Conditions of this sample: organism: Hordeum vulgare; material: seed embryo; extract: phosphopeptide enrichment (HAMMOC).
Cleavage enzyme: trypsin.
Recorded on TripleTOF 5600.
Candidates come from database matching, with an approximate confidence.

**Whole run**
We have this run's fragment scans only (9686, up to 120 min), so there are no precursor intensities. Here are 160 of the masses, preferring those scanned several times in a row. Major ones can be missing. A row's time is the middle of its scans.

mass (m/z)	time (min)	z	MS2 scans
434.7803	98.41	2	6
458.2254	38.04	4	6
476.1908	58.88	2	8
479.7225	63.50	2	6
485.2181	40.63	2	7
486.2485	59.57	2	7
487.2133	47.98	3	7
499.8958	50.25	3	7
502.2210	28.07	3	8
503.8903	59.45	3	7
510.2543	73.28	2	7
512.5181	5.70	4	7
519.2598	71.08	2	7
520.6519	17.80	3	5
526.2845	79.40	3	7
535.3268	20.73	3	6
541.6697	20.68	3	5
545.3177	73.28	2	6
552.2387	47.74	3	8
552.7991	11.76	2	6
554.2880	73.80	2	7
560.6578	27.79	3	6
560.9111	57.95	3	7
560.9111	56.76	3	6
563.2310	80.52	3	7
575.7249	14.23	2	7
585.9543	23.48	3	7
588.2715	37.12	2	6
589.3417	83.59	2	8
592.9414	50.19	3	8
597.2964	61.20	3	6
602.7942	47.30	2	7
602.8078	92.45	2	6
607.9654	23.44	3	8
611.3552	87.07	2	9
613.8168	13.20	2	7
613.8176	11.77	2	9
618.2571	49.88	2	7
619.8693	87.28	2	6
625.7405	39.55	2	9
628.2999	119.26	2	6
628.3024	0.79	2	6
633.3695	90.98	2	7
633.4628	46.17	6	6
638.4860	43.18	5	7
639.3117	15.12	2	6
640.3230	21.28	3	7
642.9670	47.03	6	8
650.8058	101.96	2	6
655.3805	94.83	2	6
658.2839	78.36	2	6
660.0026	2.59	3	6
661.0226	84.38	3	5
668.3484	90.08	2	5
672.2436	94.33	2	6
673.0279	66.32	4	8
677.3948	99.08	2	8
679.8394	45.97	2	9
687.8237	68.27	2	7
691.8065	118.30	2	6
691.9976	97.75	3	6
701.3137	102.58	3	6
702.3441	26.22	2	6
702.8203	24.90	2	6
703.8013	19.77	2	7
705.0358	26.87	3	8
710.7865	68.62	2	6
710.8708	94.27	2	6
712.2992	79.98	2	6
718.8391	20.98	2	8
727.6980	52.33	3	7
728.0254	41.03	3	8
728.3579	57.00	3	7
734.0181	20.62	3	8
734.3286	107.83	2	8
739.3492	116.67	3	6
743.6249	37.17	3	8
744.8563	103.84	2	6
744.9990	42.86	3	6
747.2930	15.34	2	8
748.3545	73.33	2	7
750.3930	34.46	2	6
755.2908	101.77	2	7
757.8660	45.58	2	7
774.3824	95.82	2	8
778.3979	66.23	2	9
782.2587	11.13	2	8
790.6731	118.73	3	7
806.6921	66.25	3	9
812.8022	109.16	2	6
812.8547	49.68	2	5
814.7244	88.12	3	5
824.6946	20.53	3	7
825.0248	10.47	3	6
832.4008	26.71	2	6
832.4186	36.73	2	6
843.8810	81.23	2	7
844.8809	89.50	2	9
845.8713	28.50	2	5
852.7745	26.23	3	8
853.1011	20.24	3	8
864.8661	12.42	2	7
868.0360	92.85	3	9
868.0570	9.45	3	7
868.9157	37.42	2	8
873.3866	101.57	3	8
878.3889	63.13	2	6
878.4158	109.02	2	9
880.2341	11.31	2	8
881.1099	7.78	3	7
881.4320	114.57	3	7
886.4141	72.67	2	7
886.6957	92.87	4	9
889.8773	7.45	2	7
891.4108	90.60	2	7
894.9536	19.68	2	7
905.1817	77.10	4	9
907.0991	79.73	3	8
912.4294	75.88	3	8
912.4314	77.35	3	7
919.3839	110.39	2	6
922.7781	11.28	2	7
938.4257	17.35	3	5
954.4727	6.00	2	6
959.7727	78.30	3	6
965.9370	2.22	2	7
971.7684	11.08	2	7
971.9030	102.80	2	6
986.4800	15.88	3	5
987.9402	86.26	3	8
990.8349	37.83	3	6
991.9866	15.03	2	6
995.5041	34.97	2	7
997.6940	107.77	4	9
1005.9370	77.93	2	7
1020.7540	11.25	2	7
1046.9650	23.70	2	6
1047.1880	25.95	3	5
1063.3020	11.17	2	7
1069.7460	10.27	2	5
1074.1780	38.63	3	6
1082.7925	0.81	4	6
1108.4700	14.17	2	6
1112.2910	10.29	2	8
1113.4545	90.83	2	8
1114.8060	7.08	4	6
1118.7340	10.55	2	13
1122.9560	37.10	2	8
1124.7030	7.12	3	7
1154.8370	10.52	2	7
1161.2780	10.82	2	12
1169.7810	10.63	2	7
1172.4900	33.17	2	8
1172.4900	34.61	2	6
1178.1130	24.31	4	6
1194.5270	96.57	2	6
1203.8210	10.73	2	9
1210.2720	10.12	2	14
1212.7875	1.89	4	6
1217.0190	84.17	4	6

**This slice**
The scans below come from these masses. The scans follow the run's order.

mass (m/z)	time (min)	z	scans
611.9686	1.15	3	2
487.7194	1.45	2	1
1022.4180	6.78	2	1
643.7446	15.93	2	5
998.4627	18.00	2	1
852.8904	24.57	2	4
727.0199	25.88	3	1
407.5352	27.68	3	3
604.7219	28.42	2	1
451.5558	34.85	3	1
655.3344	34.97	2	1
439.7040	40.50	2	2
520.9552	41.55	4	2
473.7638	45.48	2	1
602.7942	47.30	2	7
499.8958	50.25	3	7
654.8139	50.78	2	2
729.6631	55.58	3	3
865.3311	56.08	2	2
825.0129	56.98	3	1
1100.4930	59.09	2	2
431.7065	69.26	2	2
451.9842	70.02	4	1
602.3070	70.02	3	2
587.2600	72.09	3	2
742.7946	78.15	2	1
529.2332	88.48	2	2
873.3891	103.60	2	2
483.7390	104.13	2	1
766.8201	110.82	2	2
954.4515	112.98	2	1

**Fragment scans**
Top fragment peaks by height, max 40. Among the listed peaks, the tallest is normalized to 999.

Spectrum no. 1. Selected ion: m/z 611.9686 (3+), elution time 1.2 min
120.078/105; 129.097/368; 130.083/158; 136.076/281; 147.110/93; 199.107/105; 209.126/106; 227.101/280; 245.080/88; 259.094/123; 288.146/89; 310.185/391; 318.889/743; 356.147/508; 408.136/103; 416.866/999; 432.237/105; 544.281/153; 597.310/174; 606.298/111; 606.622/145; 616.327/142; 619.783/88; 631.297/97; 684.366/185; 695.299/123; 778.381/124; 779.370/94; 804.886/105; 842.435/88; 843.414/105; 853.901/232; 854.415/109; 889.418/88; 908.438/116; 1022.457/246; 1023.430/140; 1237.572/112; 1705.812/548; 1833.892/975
Interpreted peaks: 147.110 y_1 +K, 544.281 y_4 +SFY, 778.381 y_6 +YA, 1022.457 y_8 +DE, 1237.572 y_10 +SK, 804.886 y_13^2+ +EEI, 1705.812 y_14 +P, 684.366 b_6, 597.310 y_5-18, 889.418 y_7-18, 209.126 b_2-17, 606.298 parent-17^3+, 356.147 PEE internal, 120.078 Imm-F, 136.076 Imm-Y
Best match: KPEEISKDEYASFYK - very high, 99%

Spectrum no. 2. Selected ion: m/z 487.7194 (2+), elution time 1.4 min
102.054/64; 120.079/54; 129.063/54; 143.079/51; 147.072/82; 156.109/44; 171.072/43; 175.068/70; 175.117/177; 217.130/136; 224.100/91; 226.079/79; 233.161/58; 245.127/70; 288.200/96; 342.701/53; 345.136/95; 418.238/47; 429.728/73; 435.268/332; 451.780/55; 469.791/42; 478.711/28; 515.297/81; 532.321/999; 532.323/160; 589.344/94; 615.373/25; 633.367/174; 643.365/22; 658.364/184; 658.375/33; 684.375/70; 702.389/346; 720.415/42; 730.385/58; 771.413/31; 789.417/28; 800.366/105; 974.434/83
Interpreted peaks: 175.117 y_1 +R, 288.200 y_2 +L, 435.268 y_3 +F, 532.323 y_4 +P, 633.367 y_5 +T, 800.366 y_6 +S(ph), 175.068 b_2 +SS, 418.238 y_3-17, 515.297 y_4-17, 702.389 y_6-98, 789.417 y_7-98, 345.136 b_4-98, 478.711 parent-18^2+, 217.130 PF-28 internal, 245.127 PF internal, 120.079 Imm-F
Best match: SSS(ph)TPFLR - very high, 98%

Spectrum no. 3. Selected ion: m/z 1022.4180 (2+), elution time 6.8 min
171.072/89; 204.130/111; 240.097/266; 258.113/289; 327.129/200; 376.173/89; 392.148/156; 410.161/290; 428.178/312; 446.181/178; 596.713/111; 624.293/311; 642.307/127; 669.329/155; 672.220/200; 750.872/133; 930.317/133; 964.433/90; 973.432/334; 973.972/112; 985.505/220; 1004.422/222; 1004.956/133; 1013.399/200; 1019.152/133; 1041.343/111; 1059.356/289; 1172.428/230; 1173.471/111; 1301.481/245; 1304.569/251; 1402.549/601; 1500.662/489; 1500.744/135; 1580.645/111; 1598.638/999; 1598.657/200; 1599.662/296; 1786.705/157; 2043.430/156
Interpreted peaks: 672.220 y_6, 930.317 y_8 +EE, 1059.356 y_9 +E, 1172.428 y_10 +L, 1301.481 y_11 +E, 1402.549 y_12 +T, 1598.638 y_14 +PV, 1786.705 y_16 +ST, 258.113 b_2 +EQ, 446.181 b_4 +ST, 642.307 b_6 +PV, 1041.343 y_9-18, 1304.569 y_12-98, 1500.662 y_14-98, 1580.645 y_14-18, 240.097 b_2-18, 327.129 b_3-18, 428.178 b_4-18, 624.293 b_6-18, 973.432 parent-98^2+, 1013.399 parent-18^2+
Best match: EQSTPVTELEEES(ph)EGDGK - high, 90%

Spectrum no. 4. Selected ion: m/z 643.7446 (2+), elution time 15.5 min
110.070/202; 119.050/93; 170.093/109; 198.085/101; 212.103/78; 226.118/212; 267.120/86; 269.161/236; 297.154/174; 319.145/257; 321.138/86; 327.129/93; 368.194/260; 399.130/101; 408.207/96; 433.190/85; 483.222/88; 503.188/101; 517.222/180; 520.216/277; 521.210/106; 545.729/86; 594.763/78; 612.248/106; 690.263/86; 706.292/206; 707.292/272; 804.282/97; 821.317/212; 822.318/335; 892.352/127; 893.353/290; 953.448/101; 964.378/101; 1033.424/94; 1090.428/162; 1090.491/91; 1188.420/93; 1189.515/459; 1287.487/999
Interpreted peaks: 319.145 y_2 +HY, 433.190 y_3 +N, 520.216 y_4 +S, 706.292 y_5 +W, 821.317 y_6 +D, 892.352 y_7 +A, 503.188 y_4-17, 804.282 y_6-17, 226.118 b_3-98, 297.154 b_4-98, 368.194 b_5-98, 483.222 b_6-98, 594.763 parent-98^2+, 110.070 Imm-H
Best match: VGS(ph)AADWSNHY - very high, 99%

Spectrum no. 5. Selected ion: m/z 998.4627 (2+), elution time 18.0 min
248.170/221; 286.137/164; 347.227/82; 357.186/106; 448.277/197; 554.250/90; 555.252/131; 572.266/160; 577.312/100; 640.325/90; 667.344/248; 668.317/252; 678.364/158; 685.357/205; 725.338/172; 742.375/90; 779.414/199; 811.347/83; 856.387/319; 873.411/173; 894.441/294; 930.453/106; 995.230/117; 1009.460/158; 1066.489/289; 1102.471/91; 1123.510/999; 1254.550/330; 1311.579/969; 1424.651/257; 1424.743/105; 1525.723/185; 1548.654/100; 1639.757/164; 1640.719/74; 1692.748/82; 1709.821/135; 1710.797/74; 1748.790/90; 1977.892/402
Interpreted peaks: 347.227 y_3 +VTK, 448.277 y_4 +T, 577.312 y_5 +E, 678.364 y_6 +T, 779.414 y_7 +T, 894.441 y_8 +N(deam), 1009.460 y_9 +D, 1066.489 y_10 +G, 1123.510 y_11 +G, 1254.550 y_12 +M, 1311.579 y_13 +G, 1424.651 y_14 +L, 1525.723 y_15 +T, 1639.757 y_16 +N, 1710.797 y_17 +A, 286.137 b_3 +DAV, 572.266 b_6 +ANT, 685.357 b_7 +L, 742.375 b_8 +G, 873.411 b_9 +M, 930.453 b_10 +G, 1102.471 b_12 +GD, 1548.654 b_16, 1748.790 b_18 +TV, 1692.748 y_17-18, 554.250 b_6-18, 667.344 b_7-18, 668.317 b_7-17, 725.338 b_8-17, 856.387 b_9-17
Best match: DAVANTLGMGGDN(deam)TTETVTK - very high, 99%

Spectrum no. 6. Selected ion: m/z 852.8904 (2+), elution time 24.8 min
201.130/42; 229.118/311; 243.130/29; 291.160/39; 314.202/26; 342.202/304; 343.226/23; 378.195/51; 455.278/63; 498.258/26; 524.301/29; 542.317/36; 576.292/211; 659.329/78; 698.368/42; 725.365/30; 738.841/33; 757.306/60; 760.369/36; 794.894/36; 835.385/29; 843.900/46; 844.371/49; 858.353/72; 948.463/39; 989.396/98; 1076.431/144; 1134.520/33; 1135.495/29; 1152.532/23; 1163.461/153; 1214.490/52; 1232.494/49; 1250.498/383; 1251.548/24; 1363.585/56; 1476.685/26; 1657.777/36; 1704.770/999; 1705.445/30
Interpreted peaks: 378.195 y_4, 576.292 y_6 +PT, 757.306 y_7 +T(ph), 858.353 y_8 +T, 989.396 y_9 +M, 1076.431 y_10 +S, 1163.461 y_11 +S, 1250.498 y_12 +S, 1363.585 y_13 +L, 1476.685 y_14 +L, 738.841 y_14^2+, 229.118 b_2 +VE, 342.202 b_3 +L, 455.278 b_4 +L, 542.317 b_5 +S, 948.463 b_9, 659.329 y_7-98, 760.369 y_8-98, 1152.532 y_12-98, 1232.494 y_12-18, 524.301 b_5-18, 698.368 b_7-18, 314.202 a_3, 843.900 parent-18^2+, 844.371 parent-17^2+, 1704.770 parent
Best match: VELLSSSMTT(ph)PTSSGK - very high, 98%

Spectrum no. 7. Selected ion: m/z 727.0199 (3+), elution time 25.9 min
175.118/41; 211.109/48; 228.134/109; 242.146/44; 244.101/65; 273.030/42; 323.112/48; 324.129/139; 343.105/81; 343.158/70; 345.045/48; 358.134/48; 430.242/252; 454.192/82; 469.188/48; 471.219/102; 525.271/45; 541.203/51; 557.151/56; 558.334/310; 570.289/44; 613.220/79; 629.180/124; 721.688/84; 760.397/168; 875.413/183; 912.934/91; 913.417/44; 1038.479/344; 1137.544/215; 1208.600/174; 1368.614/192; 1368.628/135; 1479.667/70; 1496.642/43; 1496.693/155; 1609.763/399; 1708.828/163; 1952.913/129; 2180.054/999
Interpreted peaks: 175.118 y_1 +R, 430.242 y_4 +PSA, 558.334 y_5 +K, 760.397 y_7 +SD, 875.413 y_8 +D, 1038.479 y_9 +Y, 1137.544 y_10 +V, 1208.600 y_11 +A, 1368.628 y_12 +C(cam), 1496.693 y_13 +Q, 1609.763 y_14 +L, 1708.828 y_15 +V, 228.134 b_2 +LN, 471.219 b_4 +QD, 570.289 b_5 +V, 1479.667 y_13-17, 211.109 b_2-17, 454.192 b_4-17, 358.134 NQD internal
Best match: LNQDVLQC(cam)AVYDSDKPSAR - very high, 99%

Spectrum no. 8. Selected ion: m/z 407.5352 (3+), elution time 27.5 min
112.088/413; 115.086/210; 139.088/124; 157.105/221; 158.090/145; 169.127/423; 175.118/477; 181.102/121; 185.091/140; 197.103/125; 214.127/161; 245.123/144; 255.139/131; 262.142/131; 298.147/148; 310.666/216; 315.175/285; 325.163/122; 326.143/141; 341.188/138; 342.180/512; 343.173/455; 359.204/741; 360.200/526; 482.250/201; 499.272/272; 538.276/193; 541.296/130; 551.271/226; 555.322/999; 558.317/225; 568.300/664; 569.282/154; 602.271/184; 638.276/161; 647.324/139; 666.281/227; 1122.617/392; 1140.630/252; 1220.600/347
Interpreted peaks: 175.118 y_1 +R, 359.204 y_3 +PS, 555.322 y_5 +PV, 214.127 b_2 +RG, 343.173 b_3 +E, 499.272 b_4 +R, 666.281 b_5 +S(ph), 158.090 y_1-17, 245.123 y_2-17, 341.188 y_3-18, 342.180 y_3-17, 197.103 b_2-17, 325.163 b_3-18, 326.143 b_3-17, 482.250 b_4-17, 568.300 b_5-98, 315.175 a_3, 638.276 a_5, 185.091 PS internal, 112.088 Imm-R-17
Best match: RGERS(ph)PVPSR - very high, 99%

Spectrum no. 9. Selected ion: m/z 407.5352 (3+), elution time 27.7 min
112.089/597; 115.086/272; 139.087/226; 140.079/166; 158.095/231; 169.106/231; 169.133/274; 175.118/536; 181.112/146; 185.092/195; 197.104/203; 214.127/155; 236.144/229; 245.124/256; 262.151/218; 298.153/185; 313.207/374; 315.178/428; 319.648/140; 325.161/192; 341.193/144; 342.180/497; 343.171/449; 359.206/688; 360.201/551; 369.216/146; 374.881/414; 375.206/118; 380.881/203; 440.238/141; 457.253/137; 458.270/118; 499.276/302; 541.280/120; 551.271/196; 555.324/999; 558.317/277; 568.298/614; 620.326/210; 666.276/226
Same precursor as scan 8 and at about the same time. The peaks in common include scan 8's b_2, b_3, b_4, b_5, y_1, y_3 and y_5.
Interpreted peaks: 175.118 y_1 +R, 262.151 y_2 +S, 359.206 y_3 +P, 458.270 y_4 +V, 555.324 y_5 +P, 214.127 b_2 +RG, 343.171 b_3 +E, 499.276 b_4 +R, 666.276 b_5 +S(ph), 158.095 y_1-17, 245.124 y_2-17, 341.193 y_3-18, 342.180 y_3-17, 197.104 b_2-17, 325.161 b_3-18, 568.298 b_5-98, 315.178 a_3, 374.881 parent-98^3+, 185.092 PS internal
Best match: RGERS(ph)PVPSR - very high, 99%

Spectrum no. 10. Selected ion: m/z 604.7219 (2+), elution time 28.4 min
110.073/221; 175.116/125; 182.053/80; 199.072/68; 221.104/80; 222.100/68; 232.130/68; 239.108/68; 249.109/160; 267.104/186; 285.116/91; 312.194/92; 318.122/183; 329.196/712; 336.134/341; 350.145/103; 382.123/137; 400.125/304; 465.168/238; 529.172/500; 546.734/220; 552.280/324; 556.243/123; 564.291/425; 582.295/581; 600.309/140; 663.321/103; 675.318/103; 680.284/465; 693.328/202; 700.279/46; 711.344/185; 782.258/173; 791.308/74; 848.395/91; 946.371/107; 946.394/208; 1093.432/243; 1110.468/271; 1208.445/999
Interpreted peaks: 175.116 y_1 +R, 329.196 y_3 +PG, 680.284 y_6 +PSS(ph), 946.371 y_8 +HE, 1093.432 y_9 +M(ox), 400.125 b_3 +DM(ox)H, 529.172 b_4 +E, 582.295 y_6-98, 711.344 y_7-98, 791.308 y_7-18, 848.395 y_8-98, 199.072 b_2-64, 382.123 b_3-18, 1208.445 parent, 110.073 Imm-H
Best match: DM(ox)HEPSS(ph)PGR - high, 90%; DM(ox)HEPS(ph)SPGR - very low, 10%

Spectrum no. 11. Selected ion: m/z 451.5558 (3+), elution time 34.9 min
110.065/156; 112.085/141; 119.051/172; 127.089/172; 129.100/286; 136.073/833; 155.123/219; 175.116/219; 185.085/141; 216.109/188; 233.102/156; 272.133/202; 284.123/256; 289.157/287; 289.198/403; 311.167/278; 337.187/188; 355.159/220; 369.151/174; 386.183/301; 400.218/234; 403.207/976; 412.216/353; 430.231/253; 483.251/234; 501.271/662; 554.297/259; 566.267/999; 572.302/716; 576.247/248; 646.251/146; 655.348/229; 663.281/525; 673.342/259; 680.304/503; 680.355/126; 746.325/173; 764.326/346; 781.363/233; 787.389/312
Interpreted peaks: 175.116 y_1 +R, 289.157 y_2 +N, 403.207 y_3 +N, 566.267 y_4 +Y, 680.304 y_5 +N, 781.363 y_6 +T, 430.231 b_4, 501.271 b_5 +A, 572.302 b_6 +A, 673.342 b_7 +T, 787.389 b_8 +N, 272.133 y_2-17, 386.183 y_3-17, 663.281 y_5-17, 764.326 y_6-17, 311.167 b_3-18, 412.216 b_4-18, 483.251 b_5-18, 554.297 b_6-18, 655.348 b_7-18, 112.085 Imm-R-17, 136.073 Imm-Y
Best match: KAETAATNYNNR - very high, 99%

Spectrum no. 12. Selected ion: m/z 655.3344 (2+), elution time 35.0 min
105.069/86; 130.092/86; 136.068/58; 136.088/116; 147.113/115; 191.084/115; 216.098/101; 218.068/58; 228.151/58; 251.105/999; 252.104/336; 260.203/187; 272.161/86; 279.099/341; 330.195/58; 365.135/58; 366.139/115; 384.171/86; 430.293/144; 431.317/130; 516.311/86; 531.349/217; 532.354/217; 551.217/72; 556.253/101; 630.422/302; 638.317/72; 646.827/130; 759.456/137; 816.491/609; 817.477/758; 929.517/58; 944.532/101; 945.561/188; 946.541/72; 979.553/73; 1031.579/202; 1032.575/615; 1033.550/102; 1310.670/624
Interpreted peaks: 147.113 y_1 +K, 531.349 y_5, 630.422 y_6 +V, 759.456 y_7 +E, 816.491 y_8 +G, 944.532 y_9 +Q, 1031.579 y_10 +S, 279.099 b_2 +DY, 551.217 b_5 +SQG, 251.105 a_2, 646.827 parent-17^2+, 272.161 TGL internal
Best match: DYSQGEVTGLLK - very high, 99%

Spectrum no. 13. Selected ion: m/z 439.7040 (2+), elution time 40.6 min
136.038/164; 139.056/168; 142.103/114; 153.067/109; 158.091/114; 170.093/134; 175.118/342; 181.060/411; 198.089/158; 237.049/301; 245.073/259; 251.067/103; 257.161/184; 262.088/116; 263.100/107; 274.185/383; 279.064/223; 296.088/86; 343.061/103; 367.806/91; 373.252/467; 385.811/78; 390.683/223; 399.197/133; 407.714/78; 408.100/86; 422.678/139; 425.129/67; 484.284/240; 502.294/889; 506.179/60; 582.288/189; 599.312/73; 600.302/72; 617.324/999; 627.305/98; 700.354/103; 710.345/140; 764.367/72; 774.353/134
Interpreted peaks: 175.118 y_1 +R, 274.185 y_2 +V, 373.252 y_3 +V, 502.294 y_4 +E, 617.324 y_5 +D, 764.367 y_6 +M(ox), 262.088 b_2 +NM(ox), 158.091 y_1-17, 257.161 y_2-17, 484.284 y_4-18, 599.312 y_5-18, 600.302 y_5-17, 700.354 y_6-64
Best match: NM(ox)DEVVR - very high, 99%

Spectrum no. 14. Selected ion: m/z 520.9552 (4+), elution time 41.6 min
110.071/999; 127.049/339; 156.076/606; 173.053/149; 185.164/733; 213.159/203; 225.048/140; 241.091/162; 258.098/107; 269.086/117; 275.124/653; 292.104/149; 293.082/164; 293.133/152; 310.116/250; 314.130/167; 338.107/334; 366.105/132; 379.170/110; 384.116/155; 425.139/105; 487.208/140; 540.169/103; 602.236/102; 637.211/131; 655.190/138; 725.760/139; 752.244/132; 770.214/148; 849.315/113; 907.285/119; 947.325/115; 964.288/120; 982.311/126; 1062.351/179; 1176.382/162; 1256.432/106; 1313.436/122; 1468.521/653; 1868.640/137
Interpreted peaks: 156.076 y_1 +H, 293.133 y_2 +H, 487.208 y_4 +GH, 602.236 y_5 +D, 947.325 y_8 +DDD, 1062.351 y_9 +D, 1256.432 y_11 +GH, 1468.521 y_13 +PD, 1868.640 y_18, 213.159 b_2 +VI, 275.124 y_2-18, 725.760 y_13-18^2+, 185.164 a_2, 310.116 DGH internal, 425.139 DGHD internal, 110.071 Imm-H
Best match: VIGDGGNPDGHDDDDDGHHH - high, 90%

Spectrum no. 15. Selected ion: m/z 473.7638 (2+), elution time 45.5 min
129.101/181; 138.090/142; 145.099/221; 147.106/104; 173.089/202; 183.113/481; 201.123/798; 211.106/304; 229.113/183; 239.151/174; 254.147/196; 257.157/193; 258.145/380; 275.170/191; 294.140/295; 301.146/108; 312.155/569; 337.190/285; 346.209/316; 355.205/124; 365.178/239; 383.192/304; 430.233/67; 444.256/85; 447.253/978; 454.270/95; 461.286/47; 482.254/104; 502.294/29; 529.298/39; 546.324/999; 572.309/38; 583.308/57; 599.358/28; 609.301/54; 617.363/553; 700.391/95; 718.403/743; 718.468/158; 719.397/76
Interpreted peaks: 275.170 y_2 +QK, 346.209 y_3 +A, 447.253 y_4 +T, 546.324 y_5 +V, 617.363 y_6 +A, 718.403 y_7 +T, 129.101 y_1-18, 258.145 y_2-17, 430.233 y_4-17, 529.298 y_5-17, 599.358 y_6-18, 700.391 y_7-18, 211.106 b_2-18, 312.155 b_3-18, 383.192 b_4-18, 482.254 b_5-18, 583.308 b_6-18, 201.123 a_2
Best match: EVTAVTAQK - very high, 99%

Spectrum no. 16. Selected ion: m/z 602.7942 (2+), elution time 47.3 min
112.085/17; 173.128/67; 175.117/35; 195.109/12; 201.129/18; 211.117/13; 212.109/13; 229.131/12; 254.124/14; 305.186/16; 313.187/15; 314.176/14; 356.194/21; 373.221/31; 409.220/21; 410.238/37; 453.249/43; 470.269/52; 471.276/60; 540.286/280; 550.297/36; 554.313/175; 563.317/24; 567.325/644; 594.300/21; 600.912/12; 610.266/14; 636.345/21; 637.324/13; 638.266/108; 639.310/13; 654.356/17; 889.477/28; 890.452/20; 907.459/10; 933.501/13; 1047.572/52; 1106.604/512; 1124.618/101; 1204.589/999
Interpreted peaks: 175.117 y_1 +R, 373.221 y_3 +PT, 470.269 y_4 +P, 567.325 y_5 +P, 654.356 y_6 +S, 638.266 b_5, 356.194 y_3-17, 550.297 y_5-17, 636.345 y_6-18, 637.324 y_6-17, 907.459 y_8-17, 453.249 b_4-98, 540.286 b_5-98, 1204.589 parent
Best match: S(ph)INRSPPPTR - low, 50%; SINRS(ph)PPPTR - low, 45%

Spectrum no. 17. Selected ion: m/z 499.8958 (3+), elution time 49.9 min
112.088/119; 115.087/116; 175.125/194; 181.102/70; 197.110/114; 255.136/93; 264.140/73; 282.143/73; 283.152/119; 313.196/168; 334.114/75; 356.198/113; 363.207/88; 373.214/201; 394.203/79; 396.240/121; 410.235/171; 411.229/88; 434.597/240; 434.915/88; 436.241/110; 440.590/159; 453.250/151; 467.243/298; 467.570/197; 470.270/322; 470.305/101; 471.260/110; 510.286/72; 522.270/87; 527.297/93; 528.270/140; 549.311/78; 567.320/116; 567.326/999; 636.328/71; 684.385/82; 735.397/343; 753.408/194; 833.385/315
Interpreted peaks: 373.214 y_3 +PTR, 470.270 y_4 +P, 567.326 y_5 +P, 356.198 y_3-17, 453.250 y_4-17, 549.311 y_5-18, 283.152 b_3-98, 396.240 b_4-98, 510.286 b_5-98, 833.385 b_7-98, 467.243 parent-98^3+, 112.088 Imm-R-17
Best match: GRS(ph)INRS(ph)PPPTR - very high, 99%

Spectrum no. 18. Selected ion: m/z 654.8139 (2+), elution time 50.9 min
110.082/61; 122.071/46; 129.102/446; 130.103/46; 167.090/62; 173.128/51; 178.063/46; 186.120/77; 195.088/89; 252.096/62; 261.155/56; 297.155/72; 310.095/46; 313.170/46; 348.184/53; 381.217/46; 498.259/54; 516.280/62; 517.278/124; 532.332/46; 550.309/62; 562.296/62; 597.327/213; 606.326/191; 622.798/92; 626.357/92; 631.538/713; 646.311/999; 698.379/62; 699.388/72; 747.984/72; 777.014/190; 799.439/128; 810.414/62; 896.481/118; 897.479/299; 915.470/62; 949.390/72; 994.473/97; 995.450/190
Interpreted peaks: 261.155 y_2 +NK, 348.184 y_3 +S, 516.280 y_5 +PA, 994.473 y_9, 626.357 b_6, 129.102 y_1-18, 498.259 y_5-18, 698.379 y_7-98, 799.439 y_8-98, 896.481 y_9-98, 297.155 b_3-18, 646.311 parent-17^2+
Best match: EGKPTIS(ph)PASNK - high, 95%

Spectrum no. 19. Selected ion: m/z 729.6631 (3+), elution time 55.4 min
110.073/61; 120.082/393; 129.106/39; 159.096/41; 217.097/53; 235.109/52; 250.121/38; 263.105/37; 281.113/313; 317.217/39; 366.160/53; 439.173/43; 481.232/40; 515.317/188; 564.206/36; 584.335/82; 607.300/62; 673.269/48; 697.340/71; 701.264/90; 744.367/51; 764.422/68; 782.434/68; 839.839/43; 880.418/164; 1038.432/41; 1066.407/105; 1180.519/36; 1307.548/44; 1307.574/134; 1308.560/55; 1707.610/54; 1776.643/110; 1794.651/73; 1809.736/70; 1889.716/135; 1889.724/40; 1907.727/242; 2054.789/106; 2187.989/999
Interpreted peaks: 317.217 y_3 +AVK, 515.317 y_5 +PT, 880.418 y_8 +PTS(ph), 263.105 b_2 +FD, 564.206 b_4 +WD, 701.264 b_5 +H, 1066.407 b_8 +PMH, 1307.574 b_10 +LQ, 584.335 y_6-98, 782.434 y_8-98, 235.109 a_2, 673.269 a_5, 366.160 HPM internal, 439.173 WDH internal, 607.300 PMHLQ internal, 110.073 Imm-H, 120.082 Imm-F
Best match: FDWDHPMHLQPTS(ph)PTAVK - high, 85%; anything else - very low, 15%

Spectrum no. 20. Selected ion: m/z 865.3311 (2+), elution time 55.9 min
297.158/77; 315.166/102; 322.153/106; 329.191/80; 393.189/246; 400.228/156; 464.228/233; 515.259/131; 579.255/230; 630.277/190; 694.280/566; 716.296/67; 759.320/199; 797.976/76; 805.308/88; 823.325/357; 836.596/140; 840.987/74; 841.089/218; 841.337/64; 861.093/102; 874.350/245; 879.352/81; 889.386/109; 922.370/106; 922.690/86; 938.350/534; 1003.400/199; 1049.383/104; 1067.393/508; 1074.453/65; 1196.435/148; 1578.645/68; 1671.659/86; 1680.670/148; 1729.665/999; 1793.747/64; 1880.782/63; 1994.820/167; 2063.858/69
Interpreted peaks: nothing assigned
Best match: unidentified

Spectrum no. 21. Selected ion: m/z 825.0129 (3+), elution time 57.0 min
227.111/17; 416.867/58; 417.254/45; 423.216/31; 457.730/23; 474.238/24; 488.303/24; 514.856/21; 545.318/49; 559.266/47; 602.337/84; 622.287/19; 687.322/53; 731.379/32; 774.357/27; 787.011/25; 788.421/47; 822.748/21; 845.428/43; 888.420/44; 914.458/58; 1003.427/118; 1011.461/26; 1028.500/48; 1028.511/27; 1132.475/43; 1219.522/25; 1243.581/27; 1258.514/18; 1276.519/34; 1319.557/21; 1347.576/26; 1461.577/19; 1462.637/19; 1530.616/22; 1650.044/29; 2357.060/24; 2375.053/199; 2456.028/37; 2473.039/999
Interpreted peaks: 417.254 y_4, 488.303 y_5 +A, 545.318 y_6 +G, 602.337 y_7 +G, 731.379 y_8 +E, 845.428 y_10 +GG, 423.216 y_10^2+, 559.266 b_4, 687.322 b_5 +Q, 774.357 b_6 +S, 1003.427 b_8 +ND, 1132.475 b_9 +E, 1276.519 b_11 +SG, 1347.576 b_12 +A, 1461.577 b_13 +N, 914.458 y_11-98, 457.730 y_11-98^2+, 1028.500 y_12-98, 1243.581 y_15-98, 622.287 y_15-98^2+, 227.111 b_2-17, 1258.514 b_11-18, 1530.616 b_14-98
Best match: SRWEQSNDESGANS(ph)GGEGGAGGRK - very high, 99%

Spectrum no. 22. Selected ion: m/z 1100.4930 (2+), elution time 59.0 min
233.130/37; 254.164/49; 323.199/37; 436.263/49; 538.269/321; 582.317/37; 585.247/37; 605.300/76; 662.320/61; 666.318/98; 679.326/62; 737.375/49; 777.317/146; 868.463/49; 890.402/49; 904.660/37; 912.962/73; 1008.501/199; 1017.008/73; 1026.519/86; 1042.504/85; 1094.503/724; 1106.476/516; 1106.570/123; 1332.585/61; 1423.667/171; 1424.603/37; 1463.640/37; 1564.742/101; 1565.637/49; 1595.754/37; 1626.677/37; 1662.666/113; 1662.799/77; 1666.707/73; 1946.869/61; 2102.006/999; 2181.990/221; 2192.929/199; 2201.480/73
Interpreted peaks: 538.269 y_4, 666.318 y_5 +Q, 737.375 y_6 +A, 1094.503 y_9 +PEM, 1423.667 y_12 +LTD, 254.164 b_2 +PR, 777.317 b_7, 890.402 b_8 +L, 1106.476 b_10 +TD, 1332.585 b_12 +PE, 1463.640 b_13 +M, 436.263 b_4-98, 1008.501 b_10-98, 1564.742 b_15-98
Best match: PRS(ph)LAGDLTDPEMAQPYMK - very high, 99%

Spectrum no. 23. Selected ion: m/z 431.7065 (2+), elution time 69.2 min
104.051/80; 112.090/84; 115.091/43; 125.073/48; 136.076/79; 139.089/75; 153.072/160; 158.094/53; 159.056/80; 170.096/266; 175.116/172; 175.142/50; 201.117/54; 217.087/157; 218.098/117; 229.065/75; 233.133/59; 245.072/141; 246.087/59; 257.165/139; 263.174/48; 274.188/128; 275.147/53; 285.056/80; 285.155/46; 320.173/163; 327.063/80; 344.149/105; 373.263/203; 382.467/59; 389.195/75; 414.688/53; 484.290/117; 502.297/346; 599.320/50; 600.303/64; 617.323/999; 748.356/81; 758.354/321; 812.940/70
Compared with scan 13, the neutral mass is about 16.00 Da lighter. The peaks in common include scan 13's y_1, y_2, y_4 and y_5. Shifted by that mass: scan 13's b_2 to 246.087, y_6 to 748.356.
Interpreted peaks: 175.116 y_1 +R, 274.188 y_2 +V, 373.263 y_3 +V, 502.297 y_4 +E, 617.323 y_5 +D, 748.356 y_6 +M, 246.087 b_2 +NM, 158.094 y_1-17, 257.165 y_2-17, 484.290 y_4-18, 599.320 y_5-18, 600.303 y_5-17, 229.065 b_2-17, 218.098 a_2, 104.051 Imm-M
Best match: NMDEVVR - very high, 99%

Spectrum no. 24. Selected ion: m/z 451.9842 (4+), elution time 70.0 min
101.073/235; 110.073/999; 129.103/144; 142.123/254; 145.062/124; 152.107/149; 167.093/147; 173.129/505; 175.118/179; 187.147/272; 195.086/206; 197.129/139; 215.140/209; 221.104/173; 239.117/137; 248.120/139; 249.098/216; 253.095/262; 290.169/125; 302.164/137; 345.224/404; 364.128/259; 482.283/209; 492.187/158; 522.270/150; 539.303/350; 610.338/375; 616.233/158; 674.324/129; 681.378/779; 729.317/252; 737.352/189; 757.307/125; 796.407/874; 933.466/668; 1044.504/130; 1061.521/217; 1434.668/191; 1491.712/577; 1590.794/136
Interpreted peaks: 175.118 y_1 +R, 345.224 y_3 +GI, 482.283 y_4 +H, 539.303 y_5 +G, 610.338 y_6 +A, 681.378 y_7 +A, 796.407 y_8 +D, 933.466 y_9 +H, 1061.521 y_10 +Q, 674.324 y_13^2+ +GTQ, 1434.668 y_14 +S, 1491.712 y_15 +G, 1590.794 y_16 +V, 215.140 b_2 +LT, 522.270 y_5-17, 1044.504 y_10-17, 737.352 y_15-18^2+, 197.129 b_2-18, 187.147 a_2, 167.093 GH-28 internal, 195.086 GH internal, 110.073 Imm-H
Best match: LTVGSGTQQHDAAGHGIR - high, 90%

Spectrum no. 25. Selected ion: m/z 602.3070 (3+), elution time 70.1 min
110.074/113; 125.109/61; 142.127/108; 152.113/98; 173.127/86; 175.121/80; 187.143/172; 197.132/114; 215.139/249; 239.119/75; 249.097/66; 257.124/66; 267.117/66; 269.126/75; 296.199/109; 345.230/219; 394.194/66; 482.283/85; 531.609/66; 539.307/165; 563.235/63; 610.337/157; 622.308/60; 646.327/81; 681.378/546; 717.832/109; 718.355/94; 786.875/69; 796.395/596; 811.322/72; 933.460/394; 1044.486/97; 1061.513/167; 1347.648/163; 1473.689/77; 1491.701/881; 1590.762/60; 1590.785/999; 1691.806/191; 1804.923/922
The same neutral mass as scan 24, at another charge and at about the same time. Shared peaks include scan 24's y_5, y_6, y_7, y_8, y_9, y_10, y_15 and y_16.
Interpreted peaks: 175.121 y_1 +R, 345.230 y_3 +GI, 482.283 y_4 +H, 539.307 y_5 +G, 610.337 y_6 +A, 681.378 y_7 +A, 796.395 y_8 +D, 933.460 y_9 +H, 1061.513 y_10 +Q, 1347.648 y_13 +GTQ, 717.832 y_14^2+ +S, 1491.701 y_15 +G, 1590.762 y_16 +V, 1691.806 y_17 +T, 215.139 b_2 +LT, 1044.486 y_10-17, 1473.689 y_15-18, 786.875 y_16-18^2+, 197.132 b_2-18, 296.199 b_3-18, 187.143 a_2, 257.124 QQ internal, 110.074 Imm-H
Best match: LTVGSGTQQHDAAGHGIR - very high, 99%

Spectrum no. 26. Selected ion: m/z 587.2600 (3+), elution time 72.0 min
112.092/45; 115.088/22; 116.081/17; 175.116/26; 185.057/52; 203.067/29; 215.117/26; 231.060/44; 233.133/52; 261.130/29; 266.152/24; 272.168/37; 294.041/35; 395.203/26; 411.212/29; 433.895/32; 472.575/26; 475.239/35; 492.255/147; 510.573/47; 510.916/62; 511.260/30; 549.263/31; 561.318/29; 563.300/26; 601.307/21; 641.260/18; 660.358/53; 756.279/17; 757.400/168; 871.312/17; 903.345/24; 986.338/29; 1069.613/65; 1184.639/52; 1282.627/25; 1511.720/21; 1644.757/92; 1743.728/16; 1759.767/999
Interpreted peaks: 175.116 y_1 +R, 395.203 y_3 +YG, 492.255 y_4 +P, 563.300 y_5 +A, 660.358 y_6 +P, 757.400 y_7 +P, 1069.613 y_9 +RR, 1184.639 y_10 +D, 1644.757 y_14, 231.060 b_2 +DD, 215.117 y_2-17, 475.239 y_4-17, 1282.627 y_11-17, 1511.720 y_13-18, 986.338 b_8-17, 203.067 a_2, 1759.767 parent, 266.152 PPA internal
Best match: DDDDDDRRPPAPYGR - very high, 99%

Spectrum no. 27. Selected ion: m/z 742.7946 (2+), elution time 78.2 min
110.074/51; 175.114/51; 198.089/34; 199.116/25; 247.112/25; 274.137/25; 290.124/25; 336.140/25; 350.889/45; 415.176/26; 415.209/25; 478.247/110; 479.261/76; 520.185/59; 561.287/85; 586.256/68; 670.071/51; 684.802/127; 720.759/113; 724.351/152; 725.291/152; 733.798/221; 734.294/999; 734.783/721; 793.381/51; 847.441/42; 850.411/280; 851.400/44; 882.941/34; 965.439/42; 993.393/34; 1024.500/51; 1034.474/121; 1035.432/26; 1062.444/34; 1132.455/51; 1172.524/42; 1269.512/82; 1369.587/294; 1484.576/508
Interpreted peaks: 478.247 y_4, 793.381 y_7 +SLD, 850.411 y_8 +G, 965.439 y_9 +D, 1132.455 y_10 +S(ph), 1269.512 y_11 +H, 1034.474 y_10-98, 586.256 y_11-98^2+, 198.089 b_2-18, 733.798 parent-18^2+, 734.294 parent-17^2+
Best match: QSHS(ph)DGSLDTMAR - very high, 99%

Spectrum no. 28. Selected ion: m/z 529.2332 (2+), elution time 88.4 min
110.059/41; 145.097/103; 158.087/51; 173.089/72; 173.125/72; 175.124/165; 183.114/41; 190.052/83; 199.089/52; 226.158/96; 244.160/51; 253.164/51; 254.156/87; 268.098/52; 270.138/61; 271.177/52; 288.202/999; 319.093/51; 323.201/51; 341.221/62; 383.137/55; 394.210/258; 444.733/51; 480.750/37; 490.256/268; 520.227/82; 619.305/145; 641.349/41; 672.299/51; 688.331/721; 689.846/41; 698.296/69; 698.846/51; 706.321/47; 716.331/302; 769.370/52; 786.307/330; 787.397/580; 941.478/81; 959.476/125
Interpreted peaks: 288.202 y_2 +LR, 490.256 y_4 +SD, 619.305 y_5 +E, 786.307 y_6 +S(ph), 173.089 b_2 +AT, 271.177 y_2-17, 688.331 y_6-98, 787.397 y_7-98, 444.733 y_8-98^2+, 145.097 a_2, 520.227 parent-18^2+
Best match: ATVS(ph)ESDLR - very high, 99%

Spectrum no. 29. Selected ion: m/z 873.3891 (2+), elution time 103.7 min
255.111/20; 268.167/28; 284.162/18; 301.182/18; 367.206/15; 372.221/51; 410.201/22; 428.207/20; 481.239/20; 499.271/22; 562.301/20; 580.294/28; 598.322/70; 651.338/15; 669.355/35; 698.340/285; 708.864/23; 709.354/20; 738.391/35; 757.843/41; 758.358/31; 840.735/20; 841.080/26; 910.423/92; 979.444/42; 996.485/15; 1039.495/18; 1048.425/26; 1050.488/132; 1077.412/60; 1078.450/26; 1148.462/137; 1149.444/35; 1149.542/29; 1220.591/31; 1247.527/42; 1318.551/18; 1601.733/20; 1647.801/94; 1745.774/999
Interpreted peaks: 301.182 y_3 +GPK, 372.221 y_4 +A, 698.340 y_8, 910.423 y_10 +PD, 1077.412 y_11 +S(ph), 1148.462 y_12 +A, 1247.527 y_13 +V, 1318.551 y_14 +A, 757.843 y_16^2+ +PV, 1601.733 y_17 +S, 428.207 b_5, 598.322 b_7 +AV, 669.355 b_8 +A, 1048.425 b_11 +S(ph)PD, 284.162 y_3-17, 979.444 y_11-98, 1050.488 y_12-98, 1149.542 y_13-98, 1220.591 y_14-98, 708.864 y_16-98^2+, 410.201 b_5-18, 481.239 b_6-18, 580.294 b_7-18, 651.338 b_8-18, 738.391 b_9-98
Best match: GSSPVAVAS(ph)PDPGGDAGPK - very high, 99%

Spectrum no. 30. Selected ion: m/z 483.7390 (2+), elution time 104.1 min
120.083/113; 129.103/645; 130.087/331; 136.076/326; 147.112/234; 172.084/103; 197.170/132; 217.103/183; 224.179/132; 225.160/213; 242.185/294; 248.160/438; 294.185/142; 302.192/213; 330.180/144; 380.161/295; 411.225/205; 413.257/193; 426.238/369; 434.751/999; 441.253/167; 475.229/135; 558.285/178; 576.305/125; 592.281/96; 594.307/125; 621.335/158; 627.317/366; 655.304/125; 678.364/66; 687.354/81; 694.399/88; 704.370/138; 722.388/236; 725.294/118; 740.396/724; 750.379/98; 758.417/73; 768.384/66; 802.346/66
Interpreted peaks: 147.112 y_1 +K, 248.160 y_2 +T, 411.225 y_3 +Y, 558.285 y_4 +F, 725.294 y_5 +S(ph), 242.185 b_2 +KL, 129.103 y_1-18, 130.087 y_1-17, 627.317 y_5-98, 740.396 y_6-98, 224.179 b_2-18, 225.160 b_2-17, 621.335 b_5-98, 722.388 b_6-98, 802.346 b_6-18, 434.751 parent-98^2+, 475.229 parent-17^2+, 120.083 Imm-F, 136.076 Imm-Y
Best match: KLS(ph)FYTK - low, 50%; KIS(ph)FYTK - low, 50%

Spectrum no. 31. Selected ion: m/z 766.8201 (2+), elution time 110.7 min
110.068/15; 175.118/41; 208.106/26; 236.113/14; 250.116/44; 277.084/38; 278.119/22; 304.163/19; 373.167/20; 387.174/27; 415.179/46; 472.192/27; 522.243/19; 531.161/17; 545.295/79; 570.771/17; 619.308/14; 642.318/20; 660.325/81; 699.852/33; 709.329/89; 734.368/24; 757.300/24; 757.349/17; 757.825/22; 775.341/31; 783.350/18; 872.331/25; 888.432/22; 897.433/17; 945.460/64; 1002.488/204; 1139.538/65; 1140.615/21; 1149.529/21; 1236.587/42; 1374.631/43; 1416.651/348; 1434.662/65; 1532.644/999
Interpreted peaks: 175.118 y_1 +R, 304.163 y_2 +E, 545.295 y_4 +QI, 660.325 y_5 +D, 888.432 y_7 +LD, 945.460 y_8 +G, 1002.488 y_9 +G, 1139.538 y_10 +H, 1236.587 y_11 +P, 531.161 b_4, 642.318 y_5-18, 757.349 y_6-18, 775.341 b_8-98, 757.825 parent-18^2+
Best match: (ac)-SS(ph)PHGGLDDQIER - low, 55%; (ac)-S(ph)SPHGGLDDQIER - low, 45%

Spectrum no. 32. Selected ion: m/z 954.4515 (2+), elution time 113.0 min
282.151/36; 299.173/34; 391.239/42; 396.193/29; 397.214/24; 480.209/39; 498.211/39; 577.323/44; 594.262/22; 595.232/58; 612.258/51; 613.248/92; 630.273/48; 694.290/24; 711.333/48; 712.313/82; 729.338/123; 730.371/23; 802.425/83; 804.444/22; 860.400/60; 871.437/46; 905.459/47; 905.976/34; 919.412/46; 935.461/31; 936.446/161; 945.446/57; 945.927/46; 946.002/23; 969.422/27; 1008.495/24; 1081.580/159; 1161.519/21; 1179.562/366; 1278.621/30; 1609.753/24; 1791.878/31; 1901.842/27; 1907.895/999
Interpreted peaks: 391.239 y_3 +LMK, 577.323 y_4 +W, 802.425 y_6 +PQ, 969.422 y_7 +S(ph), 1179.562 y_9 +PL, 1278.621 y_10 +V, 1609.753 y_13 +DTD, 299.173 b_3 +QGL, 630.273 b_6 +DTD, 729.338 b_7 +V, 871.437 y_7-98, 1081.580 y_9-98, 396.193 b_4-18, 498.211 b_5-17, 612.258 b_6-18, 613.248 b_6-17, 711.333 b_7-18, 712.313 b_7-17, 1008.495 b_10-98, 905.459 parent-98^2+, 945.446 parent-18^2+, 945.927 parent-17^2+, 1907.895 parent
Best match: QGLDTDVPLS(ph)PQWLMK - high, 90%

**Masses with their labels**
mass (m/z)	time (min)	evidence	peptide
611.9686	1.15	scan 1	KPEEISKDEYASFYK
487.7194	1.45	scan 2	SSS(ph)TPFLR
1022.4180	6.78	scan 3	EQSTPVTELEEES(ph)EGDGK
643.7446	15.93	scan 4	VGS(ph)AADWSNHY
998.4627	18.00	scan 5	DAVANTLGMGGDN(deam)TTETVTK
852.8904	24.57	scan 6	VELLSSSMTT(ph)PTSSGK
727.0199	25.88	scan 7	LNQDVLQC(cam)AVYDSDKPSAR
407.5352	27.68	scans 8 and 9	RGERS(ph)PVPSR
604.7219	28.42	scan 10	DM(ox)HEPSS(ph)PGR (site uncertain)
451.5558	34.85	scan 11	KAETAATNYNNR
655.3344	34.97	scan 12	DYSQGEVTGLLK
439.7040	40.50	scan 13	NM(ox)DEVVR
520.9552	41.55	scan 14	VIGDGGNPDGHDDDDDGHHH
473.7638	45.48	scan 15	EVTAVTAQK
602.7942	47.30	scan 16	S(ph)INRSPPPTR (site uncertain)
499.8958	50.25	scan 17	GRS(ph)INRS(ph)PPPTR
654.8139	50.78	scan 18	EGKPTIS(ph)PASNK
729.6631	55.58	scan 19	FDWDHPMHLQPTS(ph)PTAVK
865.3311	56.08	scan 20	no label
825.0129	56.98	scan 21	SRWEQSNDESGANS(ph)GGEGGAGGRK
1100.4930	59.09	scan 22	PRS(ph)LAGDLTDPEMAQPYMK
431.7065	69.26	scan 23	NMDEVVR
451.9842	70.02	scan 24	LTVGSGTQQHDAAGHGIR
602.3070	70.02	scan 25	LTVGSGTQQHDAAGHGIR
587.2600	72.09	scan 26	DDDDDDRRPPAPYGR
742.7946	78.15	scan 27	QSHS(ph)DGSLDTMAR
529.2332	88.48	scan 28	ATVS(ph)ESDLR
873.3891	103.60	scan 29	GSSPVAVAS(ph)PDPGGDAGPK
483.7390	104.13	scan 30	KLS(ph)FYTK (I or L uncertain)
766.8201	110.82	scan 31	(ac)-SS(ph)PHGGLDDQIER (site uncertain)
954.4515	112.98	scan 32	QGLDTDVPLS(ph)PQWLMK